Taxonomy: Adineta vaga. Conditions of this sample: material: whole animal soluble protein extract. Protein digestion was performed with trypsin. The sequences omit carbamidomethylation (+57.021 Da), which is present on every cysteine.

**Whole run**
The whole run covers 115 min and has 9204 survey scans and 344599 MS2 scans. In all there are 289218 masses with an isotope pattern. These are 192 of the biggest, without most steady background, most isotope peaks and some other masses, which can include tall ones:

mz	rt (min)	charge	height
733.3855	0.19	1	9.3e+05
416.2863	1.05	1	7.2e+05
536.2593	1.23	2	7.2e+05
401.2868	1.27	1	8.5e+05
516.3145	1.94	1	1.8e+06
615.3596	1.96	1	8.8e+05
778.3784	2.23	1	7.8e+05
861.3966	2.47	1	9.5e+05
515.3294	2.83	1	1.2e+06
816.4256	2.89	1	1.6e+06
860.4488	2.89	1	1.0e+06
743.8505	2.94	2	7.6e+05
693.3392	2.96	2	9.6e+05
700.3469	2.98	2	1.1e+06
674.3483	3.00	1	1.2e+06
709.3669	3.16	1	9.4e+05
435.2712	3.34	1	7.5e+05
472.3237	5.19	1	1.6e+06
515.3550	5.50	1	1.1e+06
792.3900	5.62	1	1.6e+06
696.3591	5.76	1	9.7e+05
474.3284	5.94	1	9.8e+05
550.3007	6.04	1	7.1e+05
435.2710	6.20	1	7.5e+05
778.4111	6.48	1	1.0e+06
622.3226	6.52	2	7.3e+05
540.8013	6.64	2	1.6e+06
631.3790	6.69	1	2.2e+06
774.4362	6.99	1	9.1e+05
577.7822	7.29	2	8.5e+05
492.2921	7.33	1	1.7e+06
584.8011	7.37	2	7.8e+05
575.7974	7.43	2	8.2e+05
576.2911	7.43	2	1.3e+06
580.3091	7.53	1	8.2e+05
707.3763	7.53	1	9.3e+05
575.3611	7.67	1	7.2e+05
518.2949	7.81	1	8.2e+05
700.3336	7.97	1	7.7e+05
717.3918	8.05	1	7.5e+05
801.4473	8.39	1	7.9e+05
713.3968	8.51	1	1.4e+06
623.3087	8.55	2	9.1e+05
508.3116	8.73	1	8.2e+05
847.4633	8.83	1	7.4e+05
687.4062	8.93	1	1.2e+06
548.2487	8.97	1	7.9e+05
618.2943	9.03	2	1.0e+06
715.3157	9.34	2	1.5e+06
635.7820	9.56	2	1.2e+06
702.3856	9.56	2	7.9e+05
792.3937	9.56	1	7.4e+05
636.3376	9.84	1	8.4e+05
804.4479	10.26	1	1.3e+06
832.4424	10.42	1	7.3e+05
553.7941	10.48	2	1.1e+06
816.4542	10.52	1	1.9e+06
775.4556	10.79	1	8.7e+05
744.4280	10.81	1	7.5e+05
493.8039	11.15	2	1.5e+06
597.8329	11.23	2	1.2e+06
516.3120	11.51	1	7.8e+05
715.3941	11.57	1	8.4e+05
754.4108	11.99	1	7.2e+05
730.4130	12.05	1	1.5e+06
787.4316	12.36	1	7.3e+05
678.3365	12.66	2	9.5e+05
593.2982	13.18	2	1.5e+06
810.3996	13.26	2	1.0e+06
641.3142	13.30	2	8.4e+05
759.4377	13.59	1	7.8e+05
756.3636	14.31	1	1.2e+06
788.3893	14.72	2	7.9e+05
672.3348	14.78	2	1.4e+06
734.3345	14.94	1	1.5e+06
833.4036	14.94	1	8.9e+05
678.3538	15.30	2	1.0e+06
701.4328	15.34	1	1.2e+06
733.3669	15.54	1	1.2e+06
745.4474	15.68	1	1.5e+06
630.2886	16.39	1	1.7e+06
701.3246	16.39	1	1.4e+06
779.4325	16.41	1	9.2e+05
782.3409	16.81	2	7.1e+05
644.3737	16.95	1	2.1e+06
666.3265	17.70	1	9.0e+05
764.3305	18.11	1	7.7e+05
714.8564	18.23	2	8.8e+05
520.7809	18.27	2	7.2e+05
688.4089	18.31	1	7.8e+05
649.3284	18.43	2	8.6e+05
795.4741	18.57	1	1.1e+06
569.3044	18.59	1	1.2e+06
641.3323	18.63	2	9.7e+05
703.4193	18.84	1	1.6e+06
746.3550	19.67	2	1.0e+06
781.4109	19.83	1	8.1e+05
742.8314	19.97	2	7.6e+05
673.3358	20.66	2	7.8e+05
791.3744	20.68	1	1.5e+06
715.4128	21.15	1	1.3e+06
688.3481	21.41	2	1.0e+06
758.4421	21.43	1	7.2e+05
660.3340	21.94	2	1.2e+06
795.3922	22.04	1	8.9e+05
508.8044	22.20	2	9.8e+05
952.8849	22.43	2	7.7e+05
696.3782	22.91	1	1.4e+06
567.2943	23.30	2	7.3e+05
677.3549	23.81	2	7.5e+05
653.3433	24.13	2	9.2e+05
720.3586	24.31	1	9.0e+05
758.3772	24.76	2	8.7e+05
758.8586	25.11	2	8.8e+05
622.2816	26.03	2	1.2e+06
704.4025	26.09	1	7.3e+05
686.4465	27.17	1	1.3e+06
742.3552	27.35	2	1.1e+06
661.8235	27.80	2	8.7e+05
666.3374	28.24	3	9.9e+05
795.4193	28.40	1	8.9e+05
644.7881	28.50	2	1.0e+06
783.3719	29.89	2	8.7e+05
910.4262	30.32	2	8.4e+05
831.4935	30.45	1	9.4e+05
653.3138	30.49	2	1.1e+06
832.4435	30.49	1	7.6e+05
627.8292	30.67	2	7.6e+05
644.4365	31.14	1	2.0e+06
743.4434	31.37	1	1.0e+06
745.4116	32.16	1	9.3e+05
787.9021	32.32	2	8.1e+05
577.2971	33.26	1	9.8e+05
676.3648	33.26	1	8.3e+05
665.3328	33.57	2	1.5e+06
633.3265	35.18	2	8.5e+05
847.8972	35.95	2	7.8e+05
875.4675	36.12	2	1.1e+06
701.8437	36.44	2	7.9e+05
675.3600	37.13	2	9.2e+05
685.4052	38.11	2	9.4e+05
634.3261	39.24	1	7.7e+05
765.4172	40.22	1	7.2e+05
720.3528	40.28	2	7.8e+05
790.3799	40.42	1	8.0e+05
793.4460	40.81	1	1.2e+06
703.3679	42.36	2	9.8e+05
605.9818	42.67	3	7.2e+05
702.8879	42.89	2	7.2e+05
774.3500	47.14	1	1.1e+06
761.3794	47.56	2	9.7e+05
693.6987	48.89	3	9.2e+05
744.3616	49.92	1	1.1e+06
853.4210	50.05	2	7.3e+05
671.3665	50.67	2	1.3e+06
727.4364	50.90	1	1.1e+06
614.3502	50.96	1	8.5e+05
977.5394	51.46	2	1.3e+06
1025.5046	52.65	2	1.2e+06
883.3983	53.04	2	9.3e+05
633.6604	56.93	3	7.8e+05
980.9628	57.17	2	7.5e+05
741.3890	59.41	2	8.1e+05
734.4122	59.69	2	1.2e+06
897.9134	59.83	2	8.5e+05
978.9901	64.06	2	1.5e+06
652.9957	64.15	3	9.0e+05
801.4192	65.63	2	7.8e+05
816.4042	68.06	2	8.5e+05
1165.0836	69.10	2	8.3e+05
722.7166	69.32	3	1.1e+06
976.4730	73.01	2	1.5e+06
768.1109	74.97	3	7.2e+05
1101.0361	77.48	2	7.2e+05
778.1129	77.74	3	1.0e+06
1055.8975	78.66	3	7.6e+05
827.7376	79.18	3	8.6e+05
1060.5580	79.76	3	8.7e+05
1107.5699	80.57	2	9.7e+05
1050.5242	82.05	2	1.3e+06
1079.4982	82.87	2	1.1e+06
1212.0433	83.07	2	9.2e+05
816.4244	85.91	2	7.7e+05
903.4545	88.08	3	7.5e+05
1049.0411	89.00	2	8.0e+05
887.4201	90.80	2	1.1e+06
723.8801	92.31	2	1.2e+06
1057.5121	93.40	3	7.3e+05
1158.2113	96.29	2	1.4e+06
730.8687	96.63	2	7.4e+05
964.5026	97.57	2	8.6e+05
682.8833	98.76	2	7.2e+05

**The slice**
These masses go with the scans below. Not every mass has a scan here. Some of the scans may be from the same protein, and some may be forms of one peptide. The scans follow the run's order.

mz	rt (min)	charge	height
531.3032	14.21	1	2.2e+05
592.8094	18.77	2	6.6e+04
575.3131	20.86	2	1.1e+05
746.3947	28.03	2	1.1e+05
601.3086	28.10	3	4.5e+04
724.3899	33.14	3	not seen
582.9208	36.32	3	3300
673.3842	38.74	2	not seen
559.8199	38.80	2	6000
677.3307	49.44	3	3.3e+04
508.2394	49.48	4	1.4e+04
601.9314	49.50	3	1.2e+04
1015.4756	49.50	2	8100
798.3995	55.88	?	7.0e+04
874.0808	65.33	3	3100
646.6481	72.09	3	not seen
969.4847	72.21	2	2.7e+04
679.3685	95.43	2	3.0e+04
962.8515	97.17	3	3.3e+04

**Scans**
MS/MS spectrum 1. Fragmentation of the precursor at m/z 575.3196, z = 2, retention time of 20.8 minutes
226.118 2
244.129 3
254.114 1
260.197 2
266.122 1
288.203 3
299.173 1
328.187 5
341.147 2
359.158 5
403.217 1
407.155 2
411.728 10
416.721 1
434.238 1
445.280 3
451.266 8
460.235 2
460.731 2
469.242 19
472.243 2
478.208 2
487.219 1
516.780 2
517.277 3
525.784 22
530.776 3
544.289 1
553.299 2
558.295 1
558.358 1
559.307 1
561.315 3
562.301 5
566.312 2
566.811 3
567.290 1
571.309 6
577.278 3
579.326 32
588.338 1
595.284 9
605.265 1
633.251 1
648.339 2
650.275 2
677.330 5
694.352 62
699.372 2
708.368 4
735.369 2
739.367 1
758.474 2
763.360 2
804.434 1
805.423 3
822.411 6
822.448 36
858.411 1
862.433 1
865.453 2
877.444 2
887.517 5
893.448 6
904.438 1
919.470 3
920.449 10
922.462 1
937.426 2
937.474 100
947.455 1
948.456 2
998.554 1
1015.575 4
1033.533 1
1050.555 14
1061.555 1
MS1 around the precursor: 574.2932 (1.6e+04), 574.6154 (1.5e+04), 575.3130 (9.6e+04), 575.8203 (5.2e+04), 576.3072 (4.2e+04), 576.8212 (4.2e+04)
Proposed peptide: VIDKDQYLR - very strong, 99%
Source protein: Electron transfer flavoprotein alpha/beta-subunit N-terminal domain-containing protein (XAT740_LOCUS39672, A0A815T615, Adineta ricciae)
Annotated peaks: 937.474 y7, 694.352 y5, 822.448 y6, 579.326 y4, 525.784 y8(2+), 469.242 y7(2+), 1050.555 y8, 411.728 y6(2+), 920.449 y7-NH3, 451.266 y3, 571.309 b5, 328.187 b3, 677.330 y5-NH3, 562.301 y4-NH3, 359.158 int DKD, 919.470 y7-H2O, 288.203 y2, 244.129 int DK, 805.423 y6-NH3, 561.315 y4-H2O, 460.731 y7-NH3(2+), 460.235 y7-H2O(2+), 516.780 y8-H2O(2+), 699.372 b6, 407.155 int DQY, 553.299 b5-H2O, 472.243 int IDKD, 566.312 precursor-H2O(2+), 487.219 int DKDQ, 804.434 y6-H2O, 862.433 b7, 1033.533 y8-NH3, 403.217 y6-NH3(2+), 434.238 y3-NH3

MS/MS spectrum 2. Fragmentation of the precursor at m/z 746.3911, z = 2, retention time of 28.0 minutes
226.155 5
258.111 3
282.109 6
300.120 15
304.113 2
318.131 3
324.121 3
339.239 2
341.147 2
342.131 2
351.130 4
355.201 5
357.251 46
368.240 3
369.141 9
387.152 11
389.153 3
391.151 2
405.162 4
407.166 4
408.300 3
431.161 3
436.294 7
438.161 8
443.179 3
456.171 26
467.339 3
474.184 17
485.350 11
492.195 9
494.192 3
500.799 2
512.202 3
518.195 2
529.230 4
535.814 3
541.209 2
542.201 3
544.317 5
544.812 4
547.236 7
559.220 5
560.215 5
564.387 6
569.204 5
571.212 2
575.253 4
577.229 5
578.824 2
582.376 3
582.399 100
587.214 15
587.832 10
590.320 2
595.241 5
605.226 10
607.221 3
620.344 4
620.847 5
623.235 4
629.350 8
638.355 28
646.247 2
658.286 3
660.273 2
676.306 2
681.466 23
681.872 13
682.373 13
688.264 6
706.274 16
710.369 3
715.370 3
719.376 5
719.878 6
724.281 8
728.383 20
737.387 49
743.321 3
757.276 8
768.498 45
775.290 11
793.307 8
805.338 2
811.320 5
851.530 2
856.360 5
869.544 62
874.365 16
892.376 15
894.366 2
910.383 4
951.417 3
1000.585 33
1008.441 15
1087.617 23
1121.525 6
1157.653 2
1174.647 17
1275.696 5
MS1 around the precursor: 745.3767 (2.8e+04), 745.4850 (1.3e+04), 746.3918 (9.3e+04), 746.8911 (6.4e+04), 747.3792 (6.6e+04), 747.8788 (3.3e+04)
Proposed peptide: ESTSSMTSVPKPLK - very strong, 99%
Source protein: 26S proteasome non-ATPase regulatory subunit 2 (EDS130_LOCUS25420, A0A814WBX1, Adineta ricciae)
Annotated peaks: 582.399 y5, 869.544 y8, 737.387 precursor-H2O(2+), 357.251 y3, 768.498 y7, 1000.585 y9, 638.355 y12(2+), 681.466 y6, 1087.617 y10, 474.184 b5-H2O, 1174.647 y11, 706.274 b7-H2O, 892.376 b9-H2O, 300.120 b3-H2O, 682.373 y13(2+)+i, 681.872 y13(2+), 485.350 y4, 387.152 b4-H2O, 587.832 y11(2+), 605.226 b6-H2O, 492.195 b5, 724.281 b7, 629.350 y12-H2O(2+), 793.307 b8-H2O, 436.294 int PKPL, 226.155 int PK, 595.241 a6, 1275.696 y12, 811.320 b8, 544.317 y10(2+), 623.235 b6, 405.162 b4, 910.383 b9, 467.339 y4-H2O, 318.131 b3, 500.799 y9(2+), 851.530 y8-H2O, 339.239 y3-H2O, 578.824 y11-H2O(2+)

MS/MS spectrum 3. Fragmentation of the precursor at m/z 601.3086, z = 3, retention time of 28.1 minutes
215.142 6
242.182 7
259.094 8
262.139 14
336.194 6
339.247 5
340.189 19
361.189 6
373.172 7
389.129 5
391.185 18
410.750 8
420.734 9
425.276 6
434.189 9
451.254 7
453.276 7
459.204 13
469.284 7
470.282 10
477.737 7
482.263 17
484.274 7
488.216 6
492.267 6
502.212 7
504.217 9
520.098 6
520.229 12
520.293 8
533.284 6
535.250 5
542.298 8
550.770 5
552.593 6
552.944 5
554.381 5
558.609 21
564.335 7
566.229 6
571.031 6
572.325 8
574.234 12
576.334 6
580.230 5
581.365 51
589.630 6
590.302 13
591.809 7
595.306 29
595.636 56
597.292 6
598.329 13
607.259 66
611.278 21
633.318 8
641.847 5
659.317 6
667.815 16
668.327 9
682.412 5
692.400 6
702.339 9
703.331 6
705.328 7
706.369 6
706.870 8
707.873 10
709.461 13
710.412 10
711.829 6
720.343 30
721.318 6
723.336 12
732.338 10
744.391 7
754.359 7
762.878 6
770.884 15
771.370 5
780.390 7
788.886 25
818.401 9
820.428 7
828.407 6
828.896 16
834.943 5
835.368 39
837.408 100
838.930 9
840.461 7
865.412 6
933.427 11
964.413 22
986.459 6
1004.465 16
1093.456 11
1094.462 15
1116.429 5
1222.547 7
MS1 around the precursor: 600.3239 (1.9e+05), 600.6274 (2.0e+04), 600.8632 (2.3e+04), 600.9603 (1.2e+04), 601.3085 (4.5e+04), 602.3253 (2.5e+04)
Proposed peptide: KPIEIKEEDLSEEDK - very strong, 99%
Source protein: 26S proteasome non-ATPase regulatory subunit 2 (EDS130_LOCUS25420, A0A814WBX1, Adineta ricciae)
Annotated peaks: 837.408 y14(2+), 607.259 y5, 595.636 precursor-NH3(3+), 581.365 b5, 835.368 y7, 720.343 y6, 595.306 precursor-H2O(3+), 788.886 y13(2+), 964.413 y8, 558.609 y14(3+), 611.278 y10(2+), 340.189 int PIE, 391.185 y3, 667.815 y11(2+), 828.896 y14-NH3(2+), 770.884 b13(2+), 262.139 y2, 598.329 b10(2+), 709.461 b6, 520.229 y4, 723.336 y12-H2O(2+), 1093.456 y9, 732.338 y12(2+), 710.412 int PIEIKE, 702.339 y6-H2O, 259.094 int EE, 706.870 b12(2+)+i, 410.750 b7-H2O(2+), 373.172 y3-H2O, 451.254 b4-NH3, 564.335 b5-NH3, 484.274 b8(2+), 502.212 y4-H2O, 706.369 b12(2+), 659.317 y11-NH3(2+), 828.407 b14(2+), 533.284 b9-NH3(2+), 641.847 b11(2+)

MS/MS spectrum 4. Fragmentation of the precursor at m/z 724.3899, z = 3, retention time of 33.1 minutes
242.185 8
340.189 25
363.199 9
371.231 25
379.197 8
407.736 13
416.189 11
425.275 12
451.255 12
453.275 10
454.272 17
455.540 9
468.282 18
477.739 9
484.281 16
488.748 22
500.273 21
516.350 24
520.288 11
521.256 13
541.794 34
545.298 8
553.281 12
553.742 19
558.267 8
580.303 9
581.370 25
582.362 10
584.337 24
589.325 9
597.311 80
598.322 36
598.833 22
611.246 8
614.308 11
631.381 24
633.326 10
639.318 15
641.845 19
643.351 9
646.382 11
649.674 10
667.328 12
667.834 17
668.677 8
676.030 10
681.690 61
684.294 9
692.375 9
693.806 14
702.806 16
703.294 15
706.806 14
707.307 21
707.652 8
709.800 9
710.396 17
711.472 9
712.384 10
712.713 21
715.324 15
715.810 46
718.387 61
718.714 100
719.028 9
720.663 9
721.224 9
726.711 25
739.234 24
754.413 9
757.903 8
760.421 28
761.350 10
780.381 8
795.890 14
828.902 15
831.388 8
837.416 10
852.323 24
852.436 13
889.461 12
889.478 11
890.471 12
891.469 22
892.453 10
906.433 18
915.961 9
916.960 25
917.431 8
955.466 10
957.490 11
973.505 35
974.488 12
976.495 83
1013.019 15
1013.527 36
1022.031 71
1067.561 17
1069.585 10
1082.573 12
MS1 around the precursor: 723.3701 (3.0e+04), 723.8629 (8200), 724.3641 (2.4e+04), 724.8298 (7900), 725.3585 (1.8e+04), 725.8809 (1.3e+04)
Relative to scan 3, the neutral mass is about 369.24 Da heavier. Recurring here: that scan's b5, b8(2+), b10(2+) and b11(2+). Moved by the same mass, divided by the ion's charge: that scan's b14(2+) to 1013.019 (b17(2+) here), y2 to 631.381 (y5 here), y3 to 760.421 (y6 here), y4 to 889.461 (y7 here), y5 to 976.495 (y8 here).
Proposed peptide: KPIEIKEEDLSEEDKQLK - very strong, 99%
Source protein: 26S proteasome non-ATPase regulatory subunit 2 (EDS130_LOCUS25420, A0A814WBX1, Adineta ricciae)
Annotated peaks: 718.714 precursor-NH3(3+), 976.495 y8, 1022.031 y17(2+), 718.387 precursor-H2O(3+), 681.690 y17(3+), 1013.527 y17-NH3(2+), 598.322 b10(2+), 973.505 y16(2+), 541.794 b9(2+), 760.421 y6, 340.189 int PIE, 916.960 y15(2+), 371.231 y3-NH3, 581.370 b5, 631.381 y5, 516.350 y4, 488.748 y8(2+), 500.273 int EIKE, 641.845 b11(2+), 468.282 b4, 667.834 y11(2+)+i, 484.281 b8(2+), 1013.019 b17(2+), 795.890 y13(2+), 852.436 y14(2+), 890.471 y7+i, 1082.573 b9, 667.328 y11(2+), 451.255 b4-NH3, 889.461 y7, 633.326 b11-NH3(2+), 892.453 b15(2+), 589.325 b10-H2O(2+), 242.185 y2-H2O, 545.298 y9(2+)

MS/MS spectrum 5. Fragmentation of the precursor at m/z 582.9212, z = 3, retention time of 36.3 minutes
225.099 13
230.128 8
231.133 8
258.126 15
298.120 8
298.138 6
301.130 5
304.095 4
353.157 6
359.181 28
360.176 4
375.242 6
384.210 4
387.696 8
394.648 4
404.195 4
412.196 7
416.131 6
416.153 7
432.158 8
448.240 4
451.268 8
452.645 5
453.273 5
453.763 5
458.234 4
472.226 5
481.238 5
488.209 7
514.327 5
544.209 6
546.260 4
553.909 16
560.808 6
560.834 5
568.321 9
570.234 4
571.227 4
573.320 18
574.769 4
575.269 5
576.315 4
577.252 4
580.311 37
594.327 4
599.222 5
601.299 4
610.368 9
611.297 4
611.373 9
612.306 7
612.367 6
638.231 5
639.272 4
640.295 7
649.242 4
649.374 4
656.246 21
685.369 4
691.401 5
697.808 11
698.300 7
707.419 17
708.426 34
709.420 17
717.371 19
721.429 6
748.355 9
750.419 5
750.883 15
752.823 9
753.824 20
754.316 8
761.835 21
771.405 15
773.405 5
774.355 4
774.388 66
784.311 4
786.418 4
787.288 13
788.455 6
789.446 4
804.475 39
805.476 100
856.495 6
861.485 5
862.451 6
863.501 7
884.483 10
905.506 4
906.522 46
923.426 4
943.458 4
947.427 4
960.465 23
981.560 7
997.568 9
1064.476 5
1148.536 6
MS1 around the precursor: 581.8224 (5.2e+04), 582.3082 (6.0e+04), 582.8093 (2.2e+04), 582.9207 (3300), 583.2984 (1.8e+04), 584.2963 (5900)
Proposed peptide: SHQDMGMWGHEYIR - very strong, 99%
Source protein: a variant or close relative of 26S proteasome non-ATPase regulatory subunit 2 (EDS130_LOCUS25420, A0A814WBX1, Adineta ricciae)
Annotated peaks: 774.388 y6, 580.311 y4, 960.465 y7, 761.835 y12(2+), 656.246 b6, 717.371 y5, 553.909 y13(3+), 225.099 b2, 787.288 b7, 697.808 y11(2+), 752.823 y12-H2O(2+), 387.696 y6(2+), 451.268 y3, 432.158 int QDMG, 640.295 y10(2+), 1148.536 y9, 353.157 b3, 638.231 b6-H2O, 472.226 y7-NH3(2+), 599.222 b5, 575.269 y9(2+)+i, 546.260 y8(2+), 571.227 a5, 943.458 y7-NH3, 574.769 y9(2+), 304.095 int DMG, 577.252 precursor-NH3(3+)

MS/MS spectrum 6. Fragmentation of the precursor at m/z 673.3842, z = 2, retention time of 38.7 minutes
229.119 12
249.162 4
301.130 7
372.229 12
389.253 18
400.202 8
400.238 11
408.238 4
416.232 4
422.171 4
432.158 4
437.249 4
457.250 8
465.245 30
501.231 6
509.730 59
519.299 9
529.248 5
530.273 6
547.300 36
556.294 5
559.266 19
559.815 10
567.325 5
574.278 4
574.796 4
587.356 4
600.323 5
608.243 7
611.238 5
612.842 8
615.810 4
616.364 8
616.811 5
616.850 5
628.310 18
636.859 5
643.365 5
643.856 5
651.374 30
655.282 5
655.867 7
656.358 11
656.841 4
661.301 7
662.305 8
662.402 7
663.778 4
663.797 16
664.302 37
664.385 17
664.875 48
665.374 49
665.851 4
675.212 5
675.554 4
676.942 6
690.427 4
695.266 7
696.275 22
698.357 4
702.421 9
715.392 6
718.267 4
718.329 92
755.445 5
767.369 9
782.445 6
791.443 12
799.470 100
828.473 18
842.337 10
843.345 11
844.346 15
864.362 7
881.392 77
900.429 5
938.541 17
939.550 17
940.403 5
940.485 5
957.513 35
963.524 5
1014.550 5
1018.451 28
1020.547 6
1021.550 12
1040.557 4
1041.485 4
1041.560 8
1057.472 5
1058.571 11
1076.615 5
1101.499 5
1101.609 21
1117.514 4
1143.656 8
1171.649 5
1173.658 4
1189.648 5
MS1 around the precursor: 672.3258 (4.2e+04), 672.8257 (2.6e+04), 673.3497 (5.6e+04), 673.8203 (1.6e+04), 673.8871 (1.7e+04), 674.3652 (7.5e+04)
Proposed peptide: NLYRPALETLR - very strong, 99%
Source protein: 26S proteasome non-ATPase regulatory subunit 2 (EDS130_LOCUS25420, A0A814WBX1, Adineta ricciae)
Annotated peaks: 799.470 y7, 665.374 precursor-NH3(2+)+i, 664.875 precursor-NH3(2+), 547.300 b4, 957.513 b8, 1101.609 y9-NH3, 828.473 b7, 389.253 y3, 664.385 precursor-H2O(2+), 939.550 y8-NH3+i, 938.541 y8-NH3, 372.229 y3-NH3, 400.238 y7(2+), 1058.571 b9, 559.815 y9(2+), 702.421 y6, 1143.656 a10, 616.364 y10(2+), 782.445 y7-NH3, 715.392 b6, 530.273 b4-NH3, 1171.649 b10, 940.485 b8-NH3, 1040.557 b9-H2O, 698.357 b6-NH3

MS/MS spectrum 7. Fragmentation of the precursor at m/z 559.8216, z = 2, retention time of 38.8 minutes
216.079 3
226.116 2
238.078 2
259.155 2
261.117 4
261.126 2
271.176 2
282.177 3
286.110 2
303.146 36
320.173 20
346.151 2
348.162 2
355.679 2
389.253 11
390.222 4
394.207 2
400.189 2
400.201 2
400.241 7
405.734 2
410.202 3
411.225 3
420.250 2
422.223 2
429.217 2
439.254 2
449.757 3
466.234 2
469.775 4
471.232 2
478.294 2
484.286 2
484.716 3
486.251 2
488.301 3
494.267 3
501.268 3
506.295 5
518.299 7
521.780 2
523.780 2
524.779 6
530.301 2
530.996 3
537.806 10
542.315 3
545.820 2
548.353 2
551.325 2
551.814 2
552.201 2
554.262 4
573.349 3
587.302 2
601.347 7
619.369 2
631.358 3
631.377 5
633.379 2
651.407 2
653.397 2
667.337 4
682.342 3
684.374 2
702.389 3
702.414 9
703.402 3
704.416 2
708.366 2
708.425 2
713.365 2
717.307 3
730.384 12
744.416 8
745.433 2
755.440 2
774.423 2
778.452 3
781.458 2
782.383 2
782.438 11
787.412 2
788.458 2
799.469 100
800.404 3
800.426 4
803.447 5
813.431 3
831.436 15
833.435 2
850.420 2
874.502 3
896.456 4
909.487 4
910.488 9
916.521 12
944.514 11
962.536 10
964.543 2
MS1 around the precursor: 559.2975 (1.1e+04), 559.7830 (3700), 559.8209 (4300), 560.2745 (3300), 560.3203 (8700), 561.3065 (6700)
Against scan 6, the neutral mass is about 227.13 Da lighter. The peaks in common include scan 6's y3, y6, y7 and y7(2+). Shifted by that mass: that scan's b4 to 320.173 (b2 here), b7 to 601.347 (b5 here), b8 to 730.384 (b6 here), b9 to 831.436 (b7 here), b10 to 944.514 (b8 here).
Proposed peptide: YRPALETLR - very strong, 99%
Source protein: 26S proteasome non-ATPase regulatory subunit 2 (EDS130_LOCUS25420, A0A814WBX1, Adineta ricciae)
Annotated peaks: 799.469 y7, 303.146 b2-NH3, 320.173 b2, 831.436 b7, 730.384 b6, 389.253 y3, 782.438 y7-NH3, 944.514 b8, 702.414 y6, 601.347 b5, 400.241 y7(2+), 518.299 y4, 631.377 y5, 803.447 a7, 469.775 y8-NH3(2+), 411.225 int PALE, 813.431 b7-H2O, 573.349 a5, 501.268 y4-NH3, 271.176 y2-NH3, 471.232 b4-NH3, 478.294 y8(2+), 400.201 b3-NH3, 713.365 b6-NH3, 781.458 y7-H2O

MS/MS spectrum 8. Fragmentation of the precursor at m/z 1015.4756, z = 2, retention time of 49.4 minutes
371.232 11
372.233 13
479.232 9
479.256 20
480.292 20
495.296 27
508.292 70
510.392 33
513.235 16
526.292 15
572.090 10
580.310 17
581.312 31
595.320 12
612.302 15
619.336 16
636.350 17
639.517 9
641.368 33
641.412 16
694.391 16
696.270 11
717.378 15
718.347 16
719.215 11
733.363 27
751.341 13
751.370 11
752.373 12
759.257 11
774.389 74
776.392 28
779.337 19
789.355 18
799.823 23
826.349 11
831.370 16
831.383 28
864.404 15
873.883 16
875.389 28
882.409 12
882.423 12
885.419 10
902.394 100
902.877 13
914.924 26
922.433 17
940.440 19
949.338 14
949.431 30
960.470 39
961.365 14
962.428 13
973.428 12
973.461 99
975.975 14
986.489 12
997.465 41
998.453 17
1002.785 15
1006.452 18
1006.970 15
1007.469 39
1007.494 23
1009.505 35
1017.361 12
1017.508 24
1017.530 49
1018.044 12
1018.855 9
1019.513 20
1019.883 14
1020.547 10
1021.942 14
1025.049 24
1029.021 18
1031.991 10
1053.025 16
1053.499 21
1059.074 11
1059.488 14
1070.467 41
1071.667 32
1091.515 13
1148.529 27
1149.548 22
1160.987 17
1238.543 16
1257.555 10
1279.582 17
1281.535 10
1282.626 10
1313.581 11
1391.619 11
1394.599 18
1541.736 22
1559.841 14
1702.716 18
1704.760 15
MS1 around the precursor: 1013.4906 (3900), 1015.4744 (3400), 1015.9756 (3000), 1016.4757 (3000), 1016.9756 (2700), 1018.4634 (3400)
Relative to scan 5, the neutral mass is about 283.19 Da heavier. Shared peaks include that scan's y4, y5, y6, y7 and y9. Shifted by that mass: that scan's b2 to 508.292 (b5 here), b3 to 636.350 (b6 here), b5 to 882.409 (b8 here), b7 to 1070.467 (b10 here).
Proposed peptide: LLGSHQDMGMWGHEYIR - very strong, 99%
Source protein: a variant or close relative of 26S proteasome non-ATPase regulatory subunit 2 (EDS130_LOCUS25420, A0A814WBX1, Adineta ricciae)
Annotated peaks: 902.394 y15(2+), 774.389 y6, 508.292 b5, 1070.467 b10, 960.470 y7, 733.363 b7-H2O, 1148.529 y9, 480.292 a5, 1006.452 precursor-H2O(2+), 1394.599 y11, 636.350 b6, 1279.582 y10, 580.310 y4, 873.883 y14(2+), 1238.543 b11-H2O, 717.378 y5, 864.404 b8-H2O, 1006.970 precursor-NH3(2+), 1091.515 y8, 882.409 b8, 371.232 b4, 751.370 b7, 1313.581 b12

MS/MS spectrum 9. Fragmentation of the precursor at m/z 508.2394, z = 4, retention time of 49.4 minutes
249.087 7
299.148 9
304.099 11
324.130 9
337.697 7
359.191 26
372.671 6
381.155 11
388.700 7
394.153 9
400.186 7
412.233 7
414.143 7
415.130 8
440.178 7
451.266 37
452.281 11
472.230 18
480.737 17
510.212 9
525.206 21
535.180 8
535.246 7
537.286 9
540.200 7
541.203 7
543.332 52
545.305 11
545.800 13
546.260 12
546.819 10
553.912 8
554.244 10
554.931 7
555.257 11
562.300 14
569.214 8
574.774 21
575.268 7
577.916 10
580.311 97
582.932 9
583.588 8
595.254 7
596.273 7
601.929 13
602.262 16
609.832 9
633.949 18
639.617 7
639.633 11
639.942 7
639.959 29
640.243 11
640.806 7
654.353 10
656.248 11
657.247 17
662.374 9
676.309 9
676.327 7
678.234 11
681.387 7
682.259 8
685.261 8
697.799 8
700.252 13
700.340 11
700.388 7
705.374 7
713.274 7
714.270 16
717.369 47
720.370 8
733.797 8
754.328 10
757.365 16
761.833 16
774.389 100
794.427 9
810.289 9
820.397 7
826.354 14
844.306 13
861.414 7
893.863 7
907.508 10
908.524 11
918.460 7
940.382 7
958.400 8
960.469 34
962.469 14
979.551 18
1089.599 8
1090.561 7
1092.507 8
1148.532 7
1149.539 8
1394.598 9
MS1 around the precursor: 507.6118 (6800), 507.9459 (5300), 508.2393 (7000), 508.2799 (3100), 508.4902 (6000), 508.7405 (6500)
The same neutral mass as scan 8, at another charge and at about the same time. Recurring here: scan 8's y4, y5, y6, y7, y9 and y11.
Proposed peptide: LLGSHQDMGMWGHEYIR - very strong, 99%
Source protein: a variant or close relative of 26S proteasome non-ATPase regulatory subunit 2 (EDS130_LOCUS25420, A0A814WBX1, Adineta ricciae)
Annotated peaks: 774.389 y6, 580.311 y4, 717.369 y5, 451.266 y3, 960.469 y7, 359.191 y5(2+), 574.774 y9(2+), 472.230 y7-NH3(2+), 480.737 y7(2+), 602.262 y15(3+)+i, 757.365 y6-NH3, 761.833 y12(2+), 562.300 y4-H2O, 601.929 y15(3+), 546.260 y8(2+), 304.099 int DMG, 381.155 int HQD, 700.340 y5-NH3, 554.244 y13(3+)+i, 510.212 int WGHE, 324.130 int GHE, 1394.598 y11, 553.912 y13(3+), 1149.539 y9+i, 697.799 y11(2+), 1148.532 y9, 639.617 y16(3+)

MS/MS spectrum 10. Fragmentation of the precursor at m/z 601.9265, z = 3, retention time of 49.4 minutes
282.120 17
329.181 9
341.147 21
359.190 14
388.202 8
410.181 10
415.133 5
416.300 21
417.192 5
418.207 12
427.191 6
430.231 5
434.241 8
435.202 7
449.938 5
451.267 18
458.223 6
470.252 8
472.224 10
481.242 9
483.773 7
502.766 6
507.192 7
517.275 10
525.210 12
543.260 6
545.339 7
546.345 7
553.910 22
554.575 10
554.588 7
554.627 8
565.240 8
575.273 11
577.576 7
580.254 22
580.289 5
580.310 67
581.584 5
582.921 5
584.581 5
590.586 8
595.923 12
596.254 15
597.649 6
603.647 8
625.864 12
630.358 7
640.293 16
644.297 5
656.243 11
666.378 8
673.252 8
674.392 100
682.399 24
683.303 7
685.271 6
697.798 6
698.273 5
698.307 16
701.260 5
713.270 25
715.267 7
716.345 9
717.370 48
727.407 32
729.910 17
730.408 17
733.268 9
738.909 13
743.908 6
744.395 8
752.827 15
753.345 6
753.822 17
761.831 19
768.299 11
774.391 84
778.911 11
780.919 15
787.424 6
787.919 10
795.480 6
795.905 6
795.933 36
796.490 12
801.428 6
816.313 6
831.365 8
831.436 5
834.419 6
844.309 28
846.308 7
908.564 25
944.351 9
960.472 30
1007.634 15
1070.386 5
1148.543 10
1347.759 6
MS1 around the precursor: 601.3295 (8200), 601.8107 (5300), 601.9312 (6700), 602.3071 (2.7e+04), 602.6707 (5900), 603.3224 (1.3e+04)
Compared with scan 5, this peptide measures about 57.02 Da heavier. The peaks in common include that scan's y5, y6, y7, y9, y10(2+), y11(2+), y12(2+) and y13(3+). Shifted by that mass: scan 5's b2 to 282.120 (b3 here), b3 to 410.181 (b4 here), b5 to 656.243 (b6 here), b6 to 713.270 (b7 here), b7 to 844.309 (b8 here).
Proposed peptide: GSHQDMGMWGHEYIR - very strong, 99%
Source protein: a variant or close relative of 26S proteasome non-ATPase regulatory subunit 2 (EDS130_LOCUS25420, A0A814WBX1, Adineta ricciae)
Annotated peaks: 774.391 y6, 580.310 y4, 717.370 y5, 960.472 y7, 844.309 b8, 713.270 b7, 553.910 y13(3+), 761.831 y12(2+), 451.267 y3, 282.120 b3, 640.293 y10(2+), 596.254 precursor-NH3(3+), 752.827 y12-H2O(2+), 359.190 y5(2+), 595.923 precursor-H2O(3+), 525.210 b5, 656.243 b6, 472.224 y7-NH3(2+), 410.181 b4, 1148.543 y9, 434.241 y3-NH3, 507.192 b5-H2O, 697.798 y11(2+), 816.313 a8, 543.260 int HEYI, 685.271 a7, 1070.386 b10-NH3, 582.921 y14(3+)

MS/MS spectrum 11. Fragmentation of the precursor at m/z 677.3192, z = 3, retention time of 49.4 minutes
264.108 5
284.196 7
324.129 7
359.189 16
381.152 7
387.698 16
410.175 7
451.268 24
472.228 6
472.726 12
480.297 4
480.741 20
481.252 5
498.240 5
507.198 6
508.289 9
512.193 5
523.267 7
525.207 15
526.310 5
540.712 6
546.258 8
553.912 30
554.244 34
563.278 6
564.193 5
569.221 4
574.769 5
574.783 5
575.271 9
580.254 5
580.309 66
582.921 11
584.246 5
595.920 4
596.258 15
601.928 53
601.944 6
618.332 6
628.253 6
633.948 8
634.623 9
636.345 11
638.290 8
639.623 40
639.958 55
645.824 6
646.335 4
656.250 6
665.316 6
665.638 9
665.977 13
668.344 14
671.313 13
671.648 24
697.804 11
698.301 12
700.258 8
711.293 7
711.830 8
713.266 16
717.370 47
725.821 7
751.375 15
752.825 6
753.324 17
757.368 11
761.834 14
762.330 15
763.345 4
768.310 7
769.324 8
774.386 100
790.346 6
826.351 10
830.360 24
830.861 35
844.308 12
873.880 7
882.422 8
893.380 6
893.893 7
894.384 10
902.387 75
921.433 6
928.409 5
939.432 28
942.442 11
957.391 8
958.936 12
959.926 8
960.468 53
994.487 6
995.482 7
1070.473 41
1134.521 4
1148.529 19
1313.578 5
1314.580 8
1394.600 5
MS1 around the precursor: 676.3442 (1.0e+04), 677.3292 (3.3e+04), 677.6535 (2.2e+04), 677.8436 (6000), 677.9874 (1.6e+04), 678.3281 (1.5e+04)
The same neutral mass as scan 8, in a different charge state and at about the same time. Shared peaks include that scan's y4, y5, y6, y7, y9, y11, y14(2+) and y15(2+).
Proposed peptide: LLGSHQDMGMWGHEYIR - very strong, 99%
Source protein: a variant or close relative of 26S proteasome non-ATPase regulatory subunit 2 (EDS130_LOCUS25420, A0A814WBX1, Adineta ricciae)
Annotated peaks: 774.386 y6, 902.387 y15(2+), 580.309 y4, 639.958 y16(3+)+i, 960.468 y7, 601.928 y15(3+), 717.370 y5, 1070.473 b10, 639.623 y16(3+), 830.861 y13(2+)+i, 939.432 b9, 830.360 y13(2+), 671.648 precursor-NH3(3+), 451.268 y3, 480.741 y7(2+), 1148.529 y9, 753.324 y12-NH3(2+), 387.698 y6(2+), 359.189 y5(2+), 762.330 y12(2+)+i, 751.375 b7, 761.834 y12(2+), 671.313 precursor-H2O(3+), 698.301 y11(2+)+i, 958.936 y16(2+), 757.368 y6-NH3, 582.921 y14(3+), 697.804 y11(2+), 636.345 b6, 508.289 b5, 546.258 y8(2+), 882.422 b8, 284.196 b3, 324.129 int GHE, 873.880 y14(2+), 381.152 int HQD, 725.821 b13(2+), 410.175 int GSHQ, 618.332 b6-H2O, 893.380 y15-H2O(2+), 790.346 b14(2+), 472.228 y7-NH3(2+), 752.825 y12-H2O(2+), 921.433 b9-H2O, 563.278 y4-NH3, 928.409 b16(2+), 512.193 int HQDM, 574.769 y9(2+), 1313.578 b12, 1394.600 y11, 480.297 a5

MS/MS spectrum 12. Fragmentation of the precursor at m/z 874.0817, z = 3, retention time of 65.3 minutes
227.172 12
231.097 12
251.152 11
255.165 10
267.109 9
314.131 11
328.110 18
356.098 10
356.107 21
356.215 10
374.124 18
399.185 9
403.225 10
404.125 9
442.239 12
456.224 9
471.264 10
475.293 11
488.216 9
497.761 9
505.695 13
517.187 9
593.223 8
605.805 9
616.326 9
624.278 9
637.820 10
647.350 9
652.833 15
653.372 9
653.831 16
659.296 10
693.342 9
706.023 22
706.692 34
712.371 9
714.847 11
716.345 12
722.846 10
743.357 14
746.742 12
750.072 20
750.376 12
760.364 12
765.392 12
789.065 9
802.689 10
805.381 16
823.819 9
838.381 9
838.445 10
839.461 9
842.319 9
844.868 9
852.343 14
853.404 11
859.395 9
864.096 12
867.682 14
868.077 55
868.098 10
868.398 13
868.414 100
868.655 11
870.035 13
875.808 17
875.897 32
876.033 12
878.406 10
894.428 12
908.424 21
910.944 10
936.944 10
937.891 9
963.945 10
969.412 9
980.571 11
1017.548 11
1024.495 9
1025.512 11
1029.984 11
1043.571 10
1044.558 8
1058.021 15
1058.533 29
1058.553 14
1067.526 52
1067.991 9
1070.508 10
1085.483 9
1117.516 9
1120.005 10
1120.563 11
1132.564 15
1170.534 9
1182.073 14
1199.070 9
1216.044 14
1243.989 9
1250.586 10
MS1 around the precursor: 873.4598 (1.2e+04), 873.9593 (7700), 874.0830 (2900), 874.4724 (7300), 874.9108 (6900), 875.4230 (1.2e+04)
Proposed peptide: EEDLSEEDKQLKEELELCVER - strong, 90%
Source protein: 26S proteasome non-ATPase regulatory subunit 2 (EDS130_LOCUS25420, A0A814WBX1, Adineta ricciae)
Annotated peaks: 868.414 precursor-H2O(3+)+i, 868.077 precursor-H2O(3+), 1067.526 y17(2+), 1058.533 y17-H2O(2+), 356.107 b3-H2O, 908.424 b15(2+), 374.124 b3, 805.381 y6, 652.833 y10(2+), 868.398 precursor-NH3(3+), 231.097 a2, 403.225 y3, 963.945 b16-H2O(2+), 722.846 b12(2+)

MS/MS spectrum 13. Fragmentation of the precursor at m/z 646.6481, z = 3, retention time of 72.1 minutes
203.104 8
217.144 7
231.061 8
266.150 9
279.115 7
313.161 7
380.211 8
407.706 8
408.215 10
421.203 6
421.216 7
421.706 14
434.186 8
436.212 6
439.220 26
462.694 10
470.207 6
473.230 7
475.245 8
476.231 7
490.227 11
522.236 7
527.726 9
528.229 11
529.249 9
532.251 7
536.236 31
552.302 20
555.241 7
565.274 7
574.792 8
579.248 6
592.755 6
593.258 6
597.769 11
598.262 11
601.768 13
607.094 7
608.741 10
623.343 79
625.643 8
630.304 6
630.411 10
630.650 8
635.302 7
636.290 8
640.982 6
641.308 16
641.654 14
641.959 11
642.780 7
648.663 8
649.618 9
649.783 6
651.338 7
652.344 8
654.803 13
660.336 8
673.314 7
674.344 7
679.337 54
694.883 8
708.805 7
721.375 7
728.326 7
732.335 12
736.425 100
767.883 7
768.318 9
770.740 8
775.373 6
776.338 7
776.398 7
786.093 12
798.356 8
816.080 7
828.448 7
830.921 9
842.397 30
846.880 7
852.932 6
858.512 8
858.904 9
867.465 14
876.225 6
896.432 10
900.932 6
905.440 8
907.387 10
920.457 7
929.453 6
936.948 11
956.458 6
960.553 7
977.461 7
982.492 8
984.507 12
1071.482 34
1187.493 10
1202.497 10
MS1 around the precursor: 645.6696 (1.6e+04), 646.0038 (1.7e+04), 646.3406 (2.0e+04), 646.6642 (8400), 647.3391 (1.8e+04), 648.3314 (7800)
Proposed peptide: FMRPFYNDMIAIYEK - very strong, 99%
Source protein: 26S proteasome non-ATPase regulatory subunit 2 (EDS130_LOCUS25420, A0A814WBX1, Adineta ricciae)
Annotated peaks: 736.425 y6, 623.343 y5, 679.337 b5, 1071.482 b8, 536.236 b8(2+), 842.397 b6, 439.220 y3, 552.302 y4, 867.465 y7, 421.706 b6(2+), 601.768 b9(2+), 528.229 b8-NH3(2+)+i, 1202.497 b9, 896.432 b14(2+), 527.726 b8-NH3(2+), 982.492 y8, 279.115 b2, 522.236 int PFYN, 421.203 y3-H2O, 593.258 b9-NH3(2+), 640.982 precursor-NH3(3+), 470.207 b7-NH3(2+), 592.755 b9-H2O(2+), 630.304 y10(2+), 649.783 b10-NH3(2+), 956.458 b7

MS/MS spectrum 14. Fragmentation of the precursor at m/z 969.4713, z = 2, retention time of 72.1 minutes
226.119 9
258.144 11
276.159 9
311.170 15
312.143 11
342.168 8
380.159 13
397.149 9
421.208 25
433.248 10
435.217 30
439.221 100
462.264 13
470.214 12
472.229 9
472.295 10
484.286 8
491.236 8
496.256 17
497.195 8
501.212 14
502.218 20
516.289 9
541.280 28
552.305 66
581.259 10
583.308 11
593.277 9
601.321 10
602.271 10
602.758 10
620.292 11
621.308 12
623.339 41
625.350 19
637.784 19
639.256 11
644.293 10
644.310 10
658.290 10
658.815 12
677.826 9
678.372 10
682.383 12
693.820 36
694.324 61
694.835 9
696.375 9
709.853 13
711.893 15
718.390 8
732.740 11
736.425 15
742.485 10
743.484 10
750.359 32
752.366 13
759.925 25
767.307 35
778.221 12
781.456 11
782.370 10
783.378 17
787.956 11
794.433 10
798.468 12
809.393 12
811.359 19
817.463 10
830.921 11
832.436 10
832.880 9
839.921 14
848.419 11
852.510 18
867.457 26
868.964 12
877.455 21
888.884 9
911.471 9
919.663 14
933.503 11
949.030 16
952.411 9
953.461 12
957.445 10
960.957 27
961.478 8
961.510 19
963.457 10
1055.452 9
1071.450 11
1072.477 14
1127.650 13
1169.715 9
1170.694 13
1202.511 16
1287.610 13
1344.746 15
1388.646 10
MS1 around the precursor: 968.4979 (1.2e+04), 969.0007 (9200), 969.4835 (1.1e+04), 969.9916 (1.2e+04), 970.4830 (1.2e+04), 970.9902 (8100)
The same neutral mass as scan 13, at another charge and at about the same time. Shared peaks include scan 13's b9, y3, y4, y5, y6 and y7.
Proposed peptide: FMRPFYNDMIAIYEK - very strong, 99%
Source protein: 26S proteasome non-ATPase regulatory subunit 2 (EDS130_LOCUS25420, A0A814WBX1, Adineta ricciae)
Annotated peaks: 439.221 y3, 552.305 y4, 694.324 b11(2+)+i, 623.339 y5, 693.820 b11(2+), 750.359 b12(2+), 435.217 b3, 960.957 precursor-NH3(2+), 867.457 y7, 421.208 y3-H2O, 1202.511 b9, 736.425 y6, 752.366 y12(2+), 621.308 y10-H2O(2+), 470.214 b7-NH3(2+), 258.144 y2-H2O, 658.290 b10(2+), 1388.646 y11-H2O, 694.835 y11-H2O(2+), 276.159 y2

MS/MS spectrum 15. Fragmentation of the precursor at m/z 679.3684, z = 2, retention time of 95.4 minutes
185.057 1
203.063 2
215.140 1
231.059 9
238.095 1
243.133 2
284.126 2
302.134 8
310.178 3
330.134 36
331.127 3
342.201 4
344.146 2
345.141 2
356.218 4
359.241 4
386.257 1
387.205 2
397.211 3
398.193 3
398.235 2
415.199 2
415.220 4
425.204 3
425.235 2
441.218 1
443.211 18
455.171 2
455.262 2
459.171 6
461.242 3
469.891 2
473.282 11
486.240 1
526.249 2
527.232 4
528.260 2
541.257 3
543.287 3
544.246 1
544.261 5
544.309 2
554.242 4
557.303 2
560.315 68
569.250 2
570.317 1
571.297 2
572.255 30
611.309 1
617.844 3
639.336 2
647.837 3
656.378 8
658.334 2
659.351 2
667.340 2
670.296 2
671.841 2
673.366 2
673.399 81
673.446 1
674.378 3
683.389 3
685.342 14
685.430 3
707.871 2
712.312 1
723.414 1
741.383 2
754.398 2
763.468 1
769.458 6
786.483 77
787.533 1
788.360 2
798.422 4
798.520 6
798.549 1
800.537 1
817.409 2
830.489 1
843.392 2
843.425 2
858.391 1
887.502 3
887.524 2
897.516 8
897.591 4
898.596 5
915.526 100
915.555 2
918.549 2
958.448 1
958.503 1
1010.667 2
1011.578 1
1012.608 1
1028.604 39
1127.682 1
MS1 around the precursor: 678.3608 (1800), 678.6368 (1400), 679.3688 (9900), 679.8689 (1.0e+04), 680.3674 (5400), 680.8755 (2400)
Proposed peptide: DDVIELISNALR - very strong, 99%
Source protein: a variant or close relative of 26S proteasome non-ATPase regulatory subunit 2 (EDS130_LOCUS25420, A0A814WBX1, Adineta ricciae)
Annotated peaks: 915.526 y8, 673.399 y6, 786.483 y7, 560.315 y5, 1028.604 y9, 330.134 b3, 572.255 b5, 443.211 b4, 685.342 b6, 473.282 y4, 231.059 b2, 656.378 y6-NH3, 302.134 a3, 897.516 y8-H2O, 769.458 y7-NH3, 544.261 a5, 359.241 y3, 798.422 b7, 554.242 b5-H2O, 356.218 int IEL, 415.220 a4, 342.201 int VIE, 425.204 b4-H2O, 543.287 y5-NH3, 667.340 b6-H2O, 243.133 int IE, 203.063 a2, 1011.578 y9-NH3, 215.140 int IE-CO, 1127.682 y10

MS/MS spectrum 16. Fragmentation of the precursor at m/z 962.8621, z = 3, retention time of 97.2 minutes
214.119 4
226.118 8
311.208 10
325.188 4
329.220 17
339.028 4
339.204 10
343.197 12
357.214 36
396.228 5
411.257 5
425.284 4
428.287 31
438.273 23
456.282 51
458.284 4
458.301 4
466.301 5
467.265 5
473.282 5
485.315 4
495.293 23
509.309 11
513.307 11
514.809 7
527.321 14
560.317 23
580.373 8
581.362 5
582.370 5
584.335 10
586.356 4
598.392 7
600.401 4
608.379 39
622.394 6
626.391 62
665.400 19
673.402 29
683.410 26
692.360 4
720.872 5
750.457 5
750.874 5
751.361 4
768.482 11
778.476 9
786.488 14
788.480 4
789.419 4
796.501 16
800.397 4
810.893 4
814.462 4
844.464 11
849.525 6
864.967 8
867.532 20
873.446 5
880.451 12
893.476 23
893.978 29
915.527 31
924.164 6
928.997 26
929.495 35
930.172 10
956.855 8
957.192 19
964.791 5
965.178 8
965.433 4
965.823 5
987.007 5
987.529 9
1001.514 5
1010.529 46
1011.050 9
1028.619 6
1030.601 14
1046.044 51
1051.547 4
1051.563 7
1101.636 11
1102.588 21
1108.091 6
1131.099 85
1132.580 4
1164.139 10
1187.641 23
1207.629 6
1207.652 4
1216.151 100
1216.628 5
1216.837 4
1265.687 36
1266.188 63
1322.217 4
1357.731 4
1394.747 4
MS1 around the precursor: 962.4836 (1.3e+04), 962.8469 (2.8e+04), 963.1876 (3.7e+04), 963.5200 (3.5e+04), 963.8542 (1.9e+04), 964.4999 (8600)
Against scan 15, this peptide measures about 1528.84 Da heavier. Shared peaks include scan 15's y4, y5, y6, y7, y8 and y9.
Proposed peptide: VGSIVGLGLAYAGTNRDDVIELISNALR - very strong, 99%
Source protein: a variant or close relative of 26S proteasome non-ATPase regulatory subunit 2 (EDS130_LOCUS25420, A0A814WBX1, Adineta ricciae)
Annotated peaks: 1216.151 y23(2+), 1131.099 y21(2+), 1266.188 y24(2+)+i, 626.391 b7, 456.282 b5, 1046.044 y19(2+), 1010.529 y18(2+), 608.379 b7-H2O, 357.214 b4, 1265.687 y24(2+), 929.495 y17(2+)+i, 428.287 a5, 915.527 y8, 893.978 y16(2+)+i, 673.402 y6, 683.410 b8, 928.997 y17(2+), 1187.641 y22(2+), 893.476 y16(2+), 495.293 b6-H2O, 560.317 y5, 438.273 b5-H2O, 1102.588 y20(2+), 867.532 b10, 665.400 b8-H2O, 957.192 precursor-NH3(3+), 329.220 a4, 796.501 b9, 1030.601 b11, 786.488 y7, 880.451 b18(2+), 768.482 y7-H2O, 1101.636 b12, 513.307 b6, 339.204 b4-H2O, 1164.139 b23(2+), 778.476 b9-H2O, 226.118 b3-H2O, 956.855 precursor-H2O(3+), 864.967 y15(2+), 598.392 a7, 514.809 y9(2+), 1207.629 y23-NH3(2+), 1028.619 y9, 849.525 b10-H2O, 473.282 y4, 1001.514 y18-H2O(2+), 1357.731 y12, 1322.217 y25(2+), 1207.652 b24(2+)

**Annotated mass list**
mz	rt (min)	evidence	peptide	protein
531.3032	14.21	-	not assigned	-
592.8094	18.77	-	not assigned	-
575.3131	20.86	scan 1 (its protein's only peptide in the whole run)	VIDKDQYLR	Electron transfer flavoprotein alpha/beta-subunit N-terminal domain-containing protein (A0A815T615) (rests on one peptide)
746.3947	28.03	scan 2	ESTSSMTSVPKPLK	26S proteasome non-ATPase regulatory subunit 2 (A0A814WBX1)
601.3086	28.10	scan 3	KPIEIKEEDLSEEDK	26S proteasome non-ATPase regulatory subunit 2 (A0A814WBX1)
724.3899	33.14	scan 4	KPIEIKEEDLSEEDKQLK	26S proteasome non-ATPase regulatory subunit 2 (A0A814WBX1)
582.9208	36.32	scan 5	SHQDMGMWGHEYIR	a variant or close relative of 26S proteasome non-ATPase regulatory subunit 2 (A0A814WBX1)
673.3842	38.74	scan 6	NLYRPALETLR	26S proteasome non-ATPase regulatory subunit 2 (A0A814WBX1)
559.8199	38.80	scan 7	YRPALETLR	26S proteasome non-ATPase regulatory subunit 2 (A0A814WBX1)
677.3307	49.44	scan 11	LLGSHQDMGMWGHEYIR	a variant or close relative of 26S proteasome non-ATPase regulatory subunit 2 (A0A814WBX1)
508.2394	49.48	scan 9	LLGSHQDMGMWGHEYIR	a variant or close relative of 26S proteasome non-ATPase regulatory subunit 2 (A0A814WBX1)
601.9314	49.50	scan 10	GSHQDMGMWGHEYIR	a variant or close relative of 26S proteasome non-ATPase regulatory subunit 2 (A0A814WBX1)
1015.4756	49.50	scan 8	LLGSHQDMGMWGHEYIR	a variant or close relative of 26S proteasome non-ATPase regulatory subunit 2 (A0A814WBX1)
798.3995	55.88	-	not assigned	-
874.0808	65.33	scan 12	EEDLSEEDKQLKEELELCVER	26S proteasome non-ATPase regulatory subunit 2 (A0A814WBX1)
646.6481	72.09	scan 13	FMRPFYNDMIAIYEK	26S proteasome non-ATPase regulatory subunit 2 (A0A814WBX1)
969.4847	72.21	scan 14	FMRPFYNDMIAIYEK	26S proteasome non-ATPase regulatory subunit 2 (A0A814WBX1)
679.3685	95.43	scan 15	DDVIELISNALR	a variant or close relative of 26S proteasome non-ATPase regulatory subunit 2 (A0A814WBX1)
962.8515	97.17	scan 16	VGSIVGLGLAYAGTNRDDVIELISNALR	a variant or close relative of 26S proteasome non-ATPase regulatory subunit 2 (A0A814WBX1)

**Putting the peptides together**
- Scans 2, 3, 4, 5, 6, 7, 8, 9, 10, 11, 12, 13, 14, 15 and 16: 12 peptides of 26S proteasome non-ATPase regulatory subunit 2 (EDS130_LOCUS25420, A0A814WBX1, Adineta ricciae) or of its close relatives.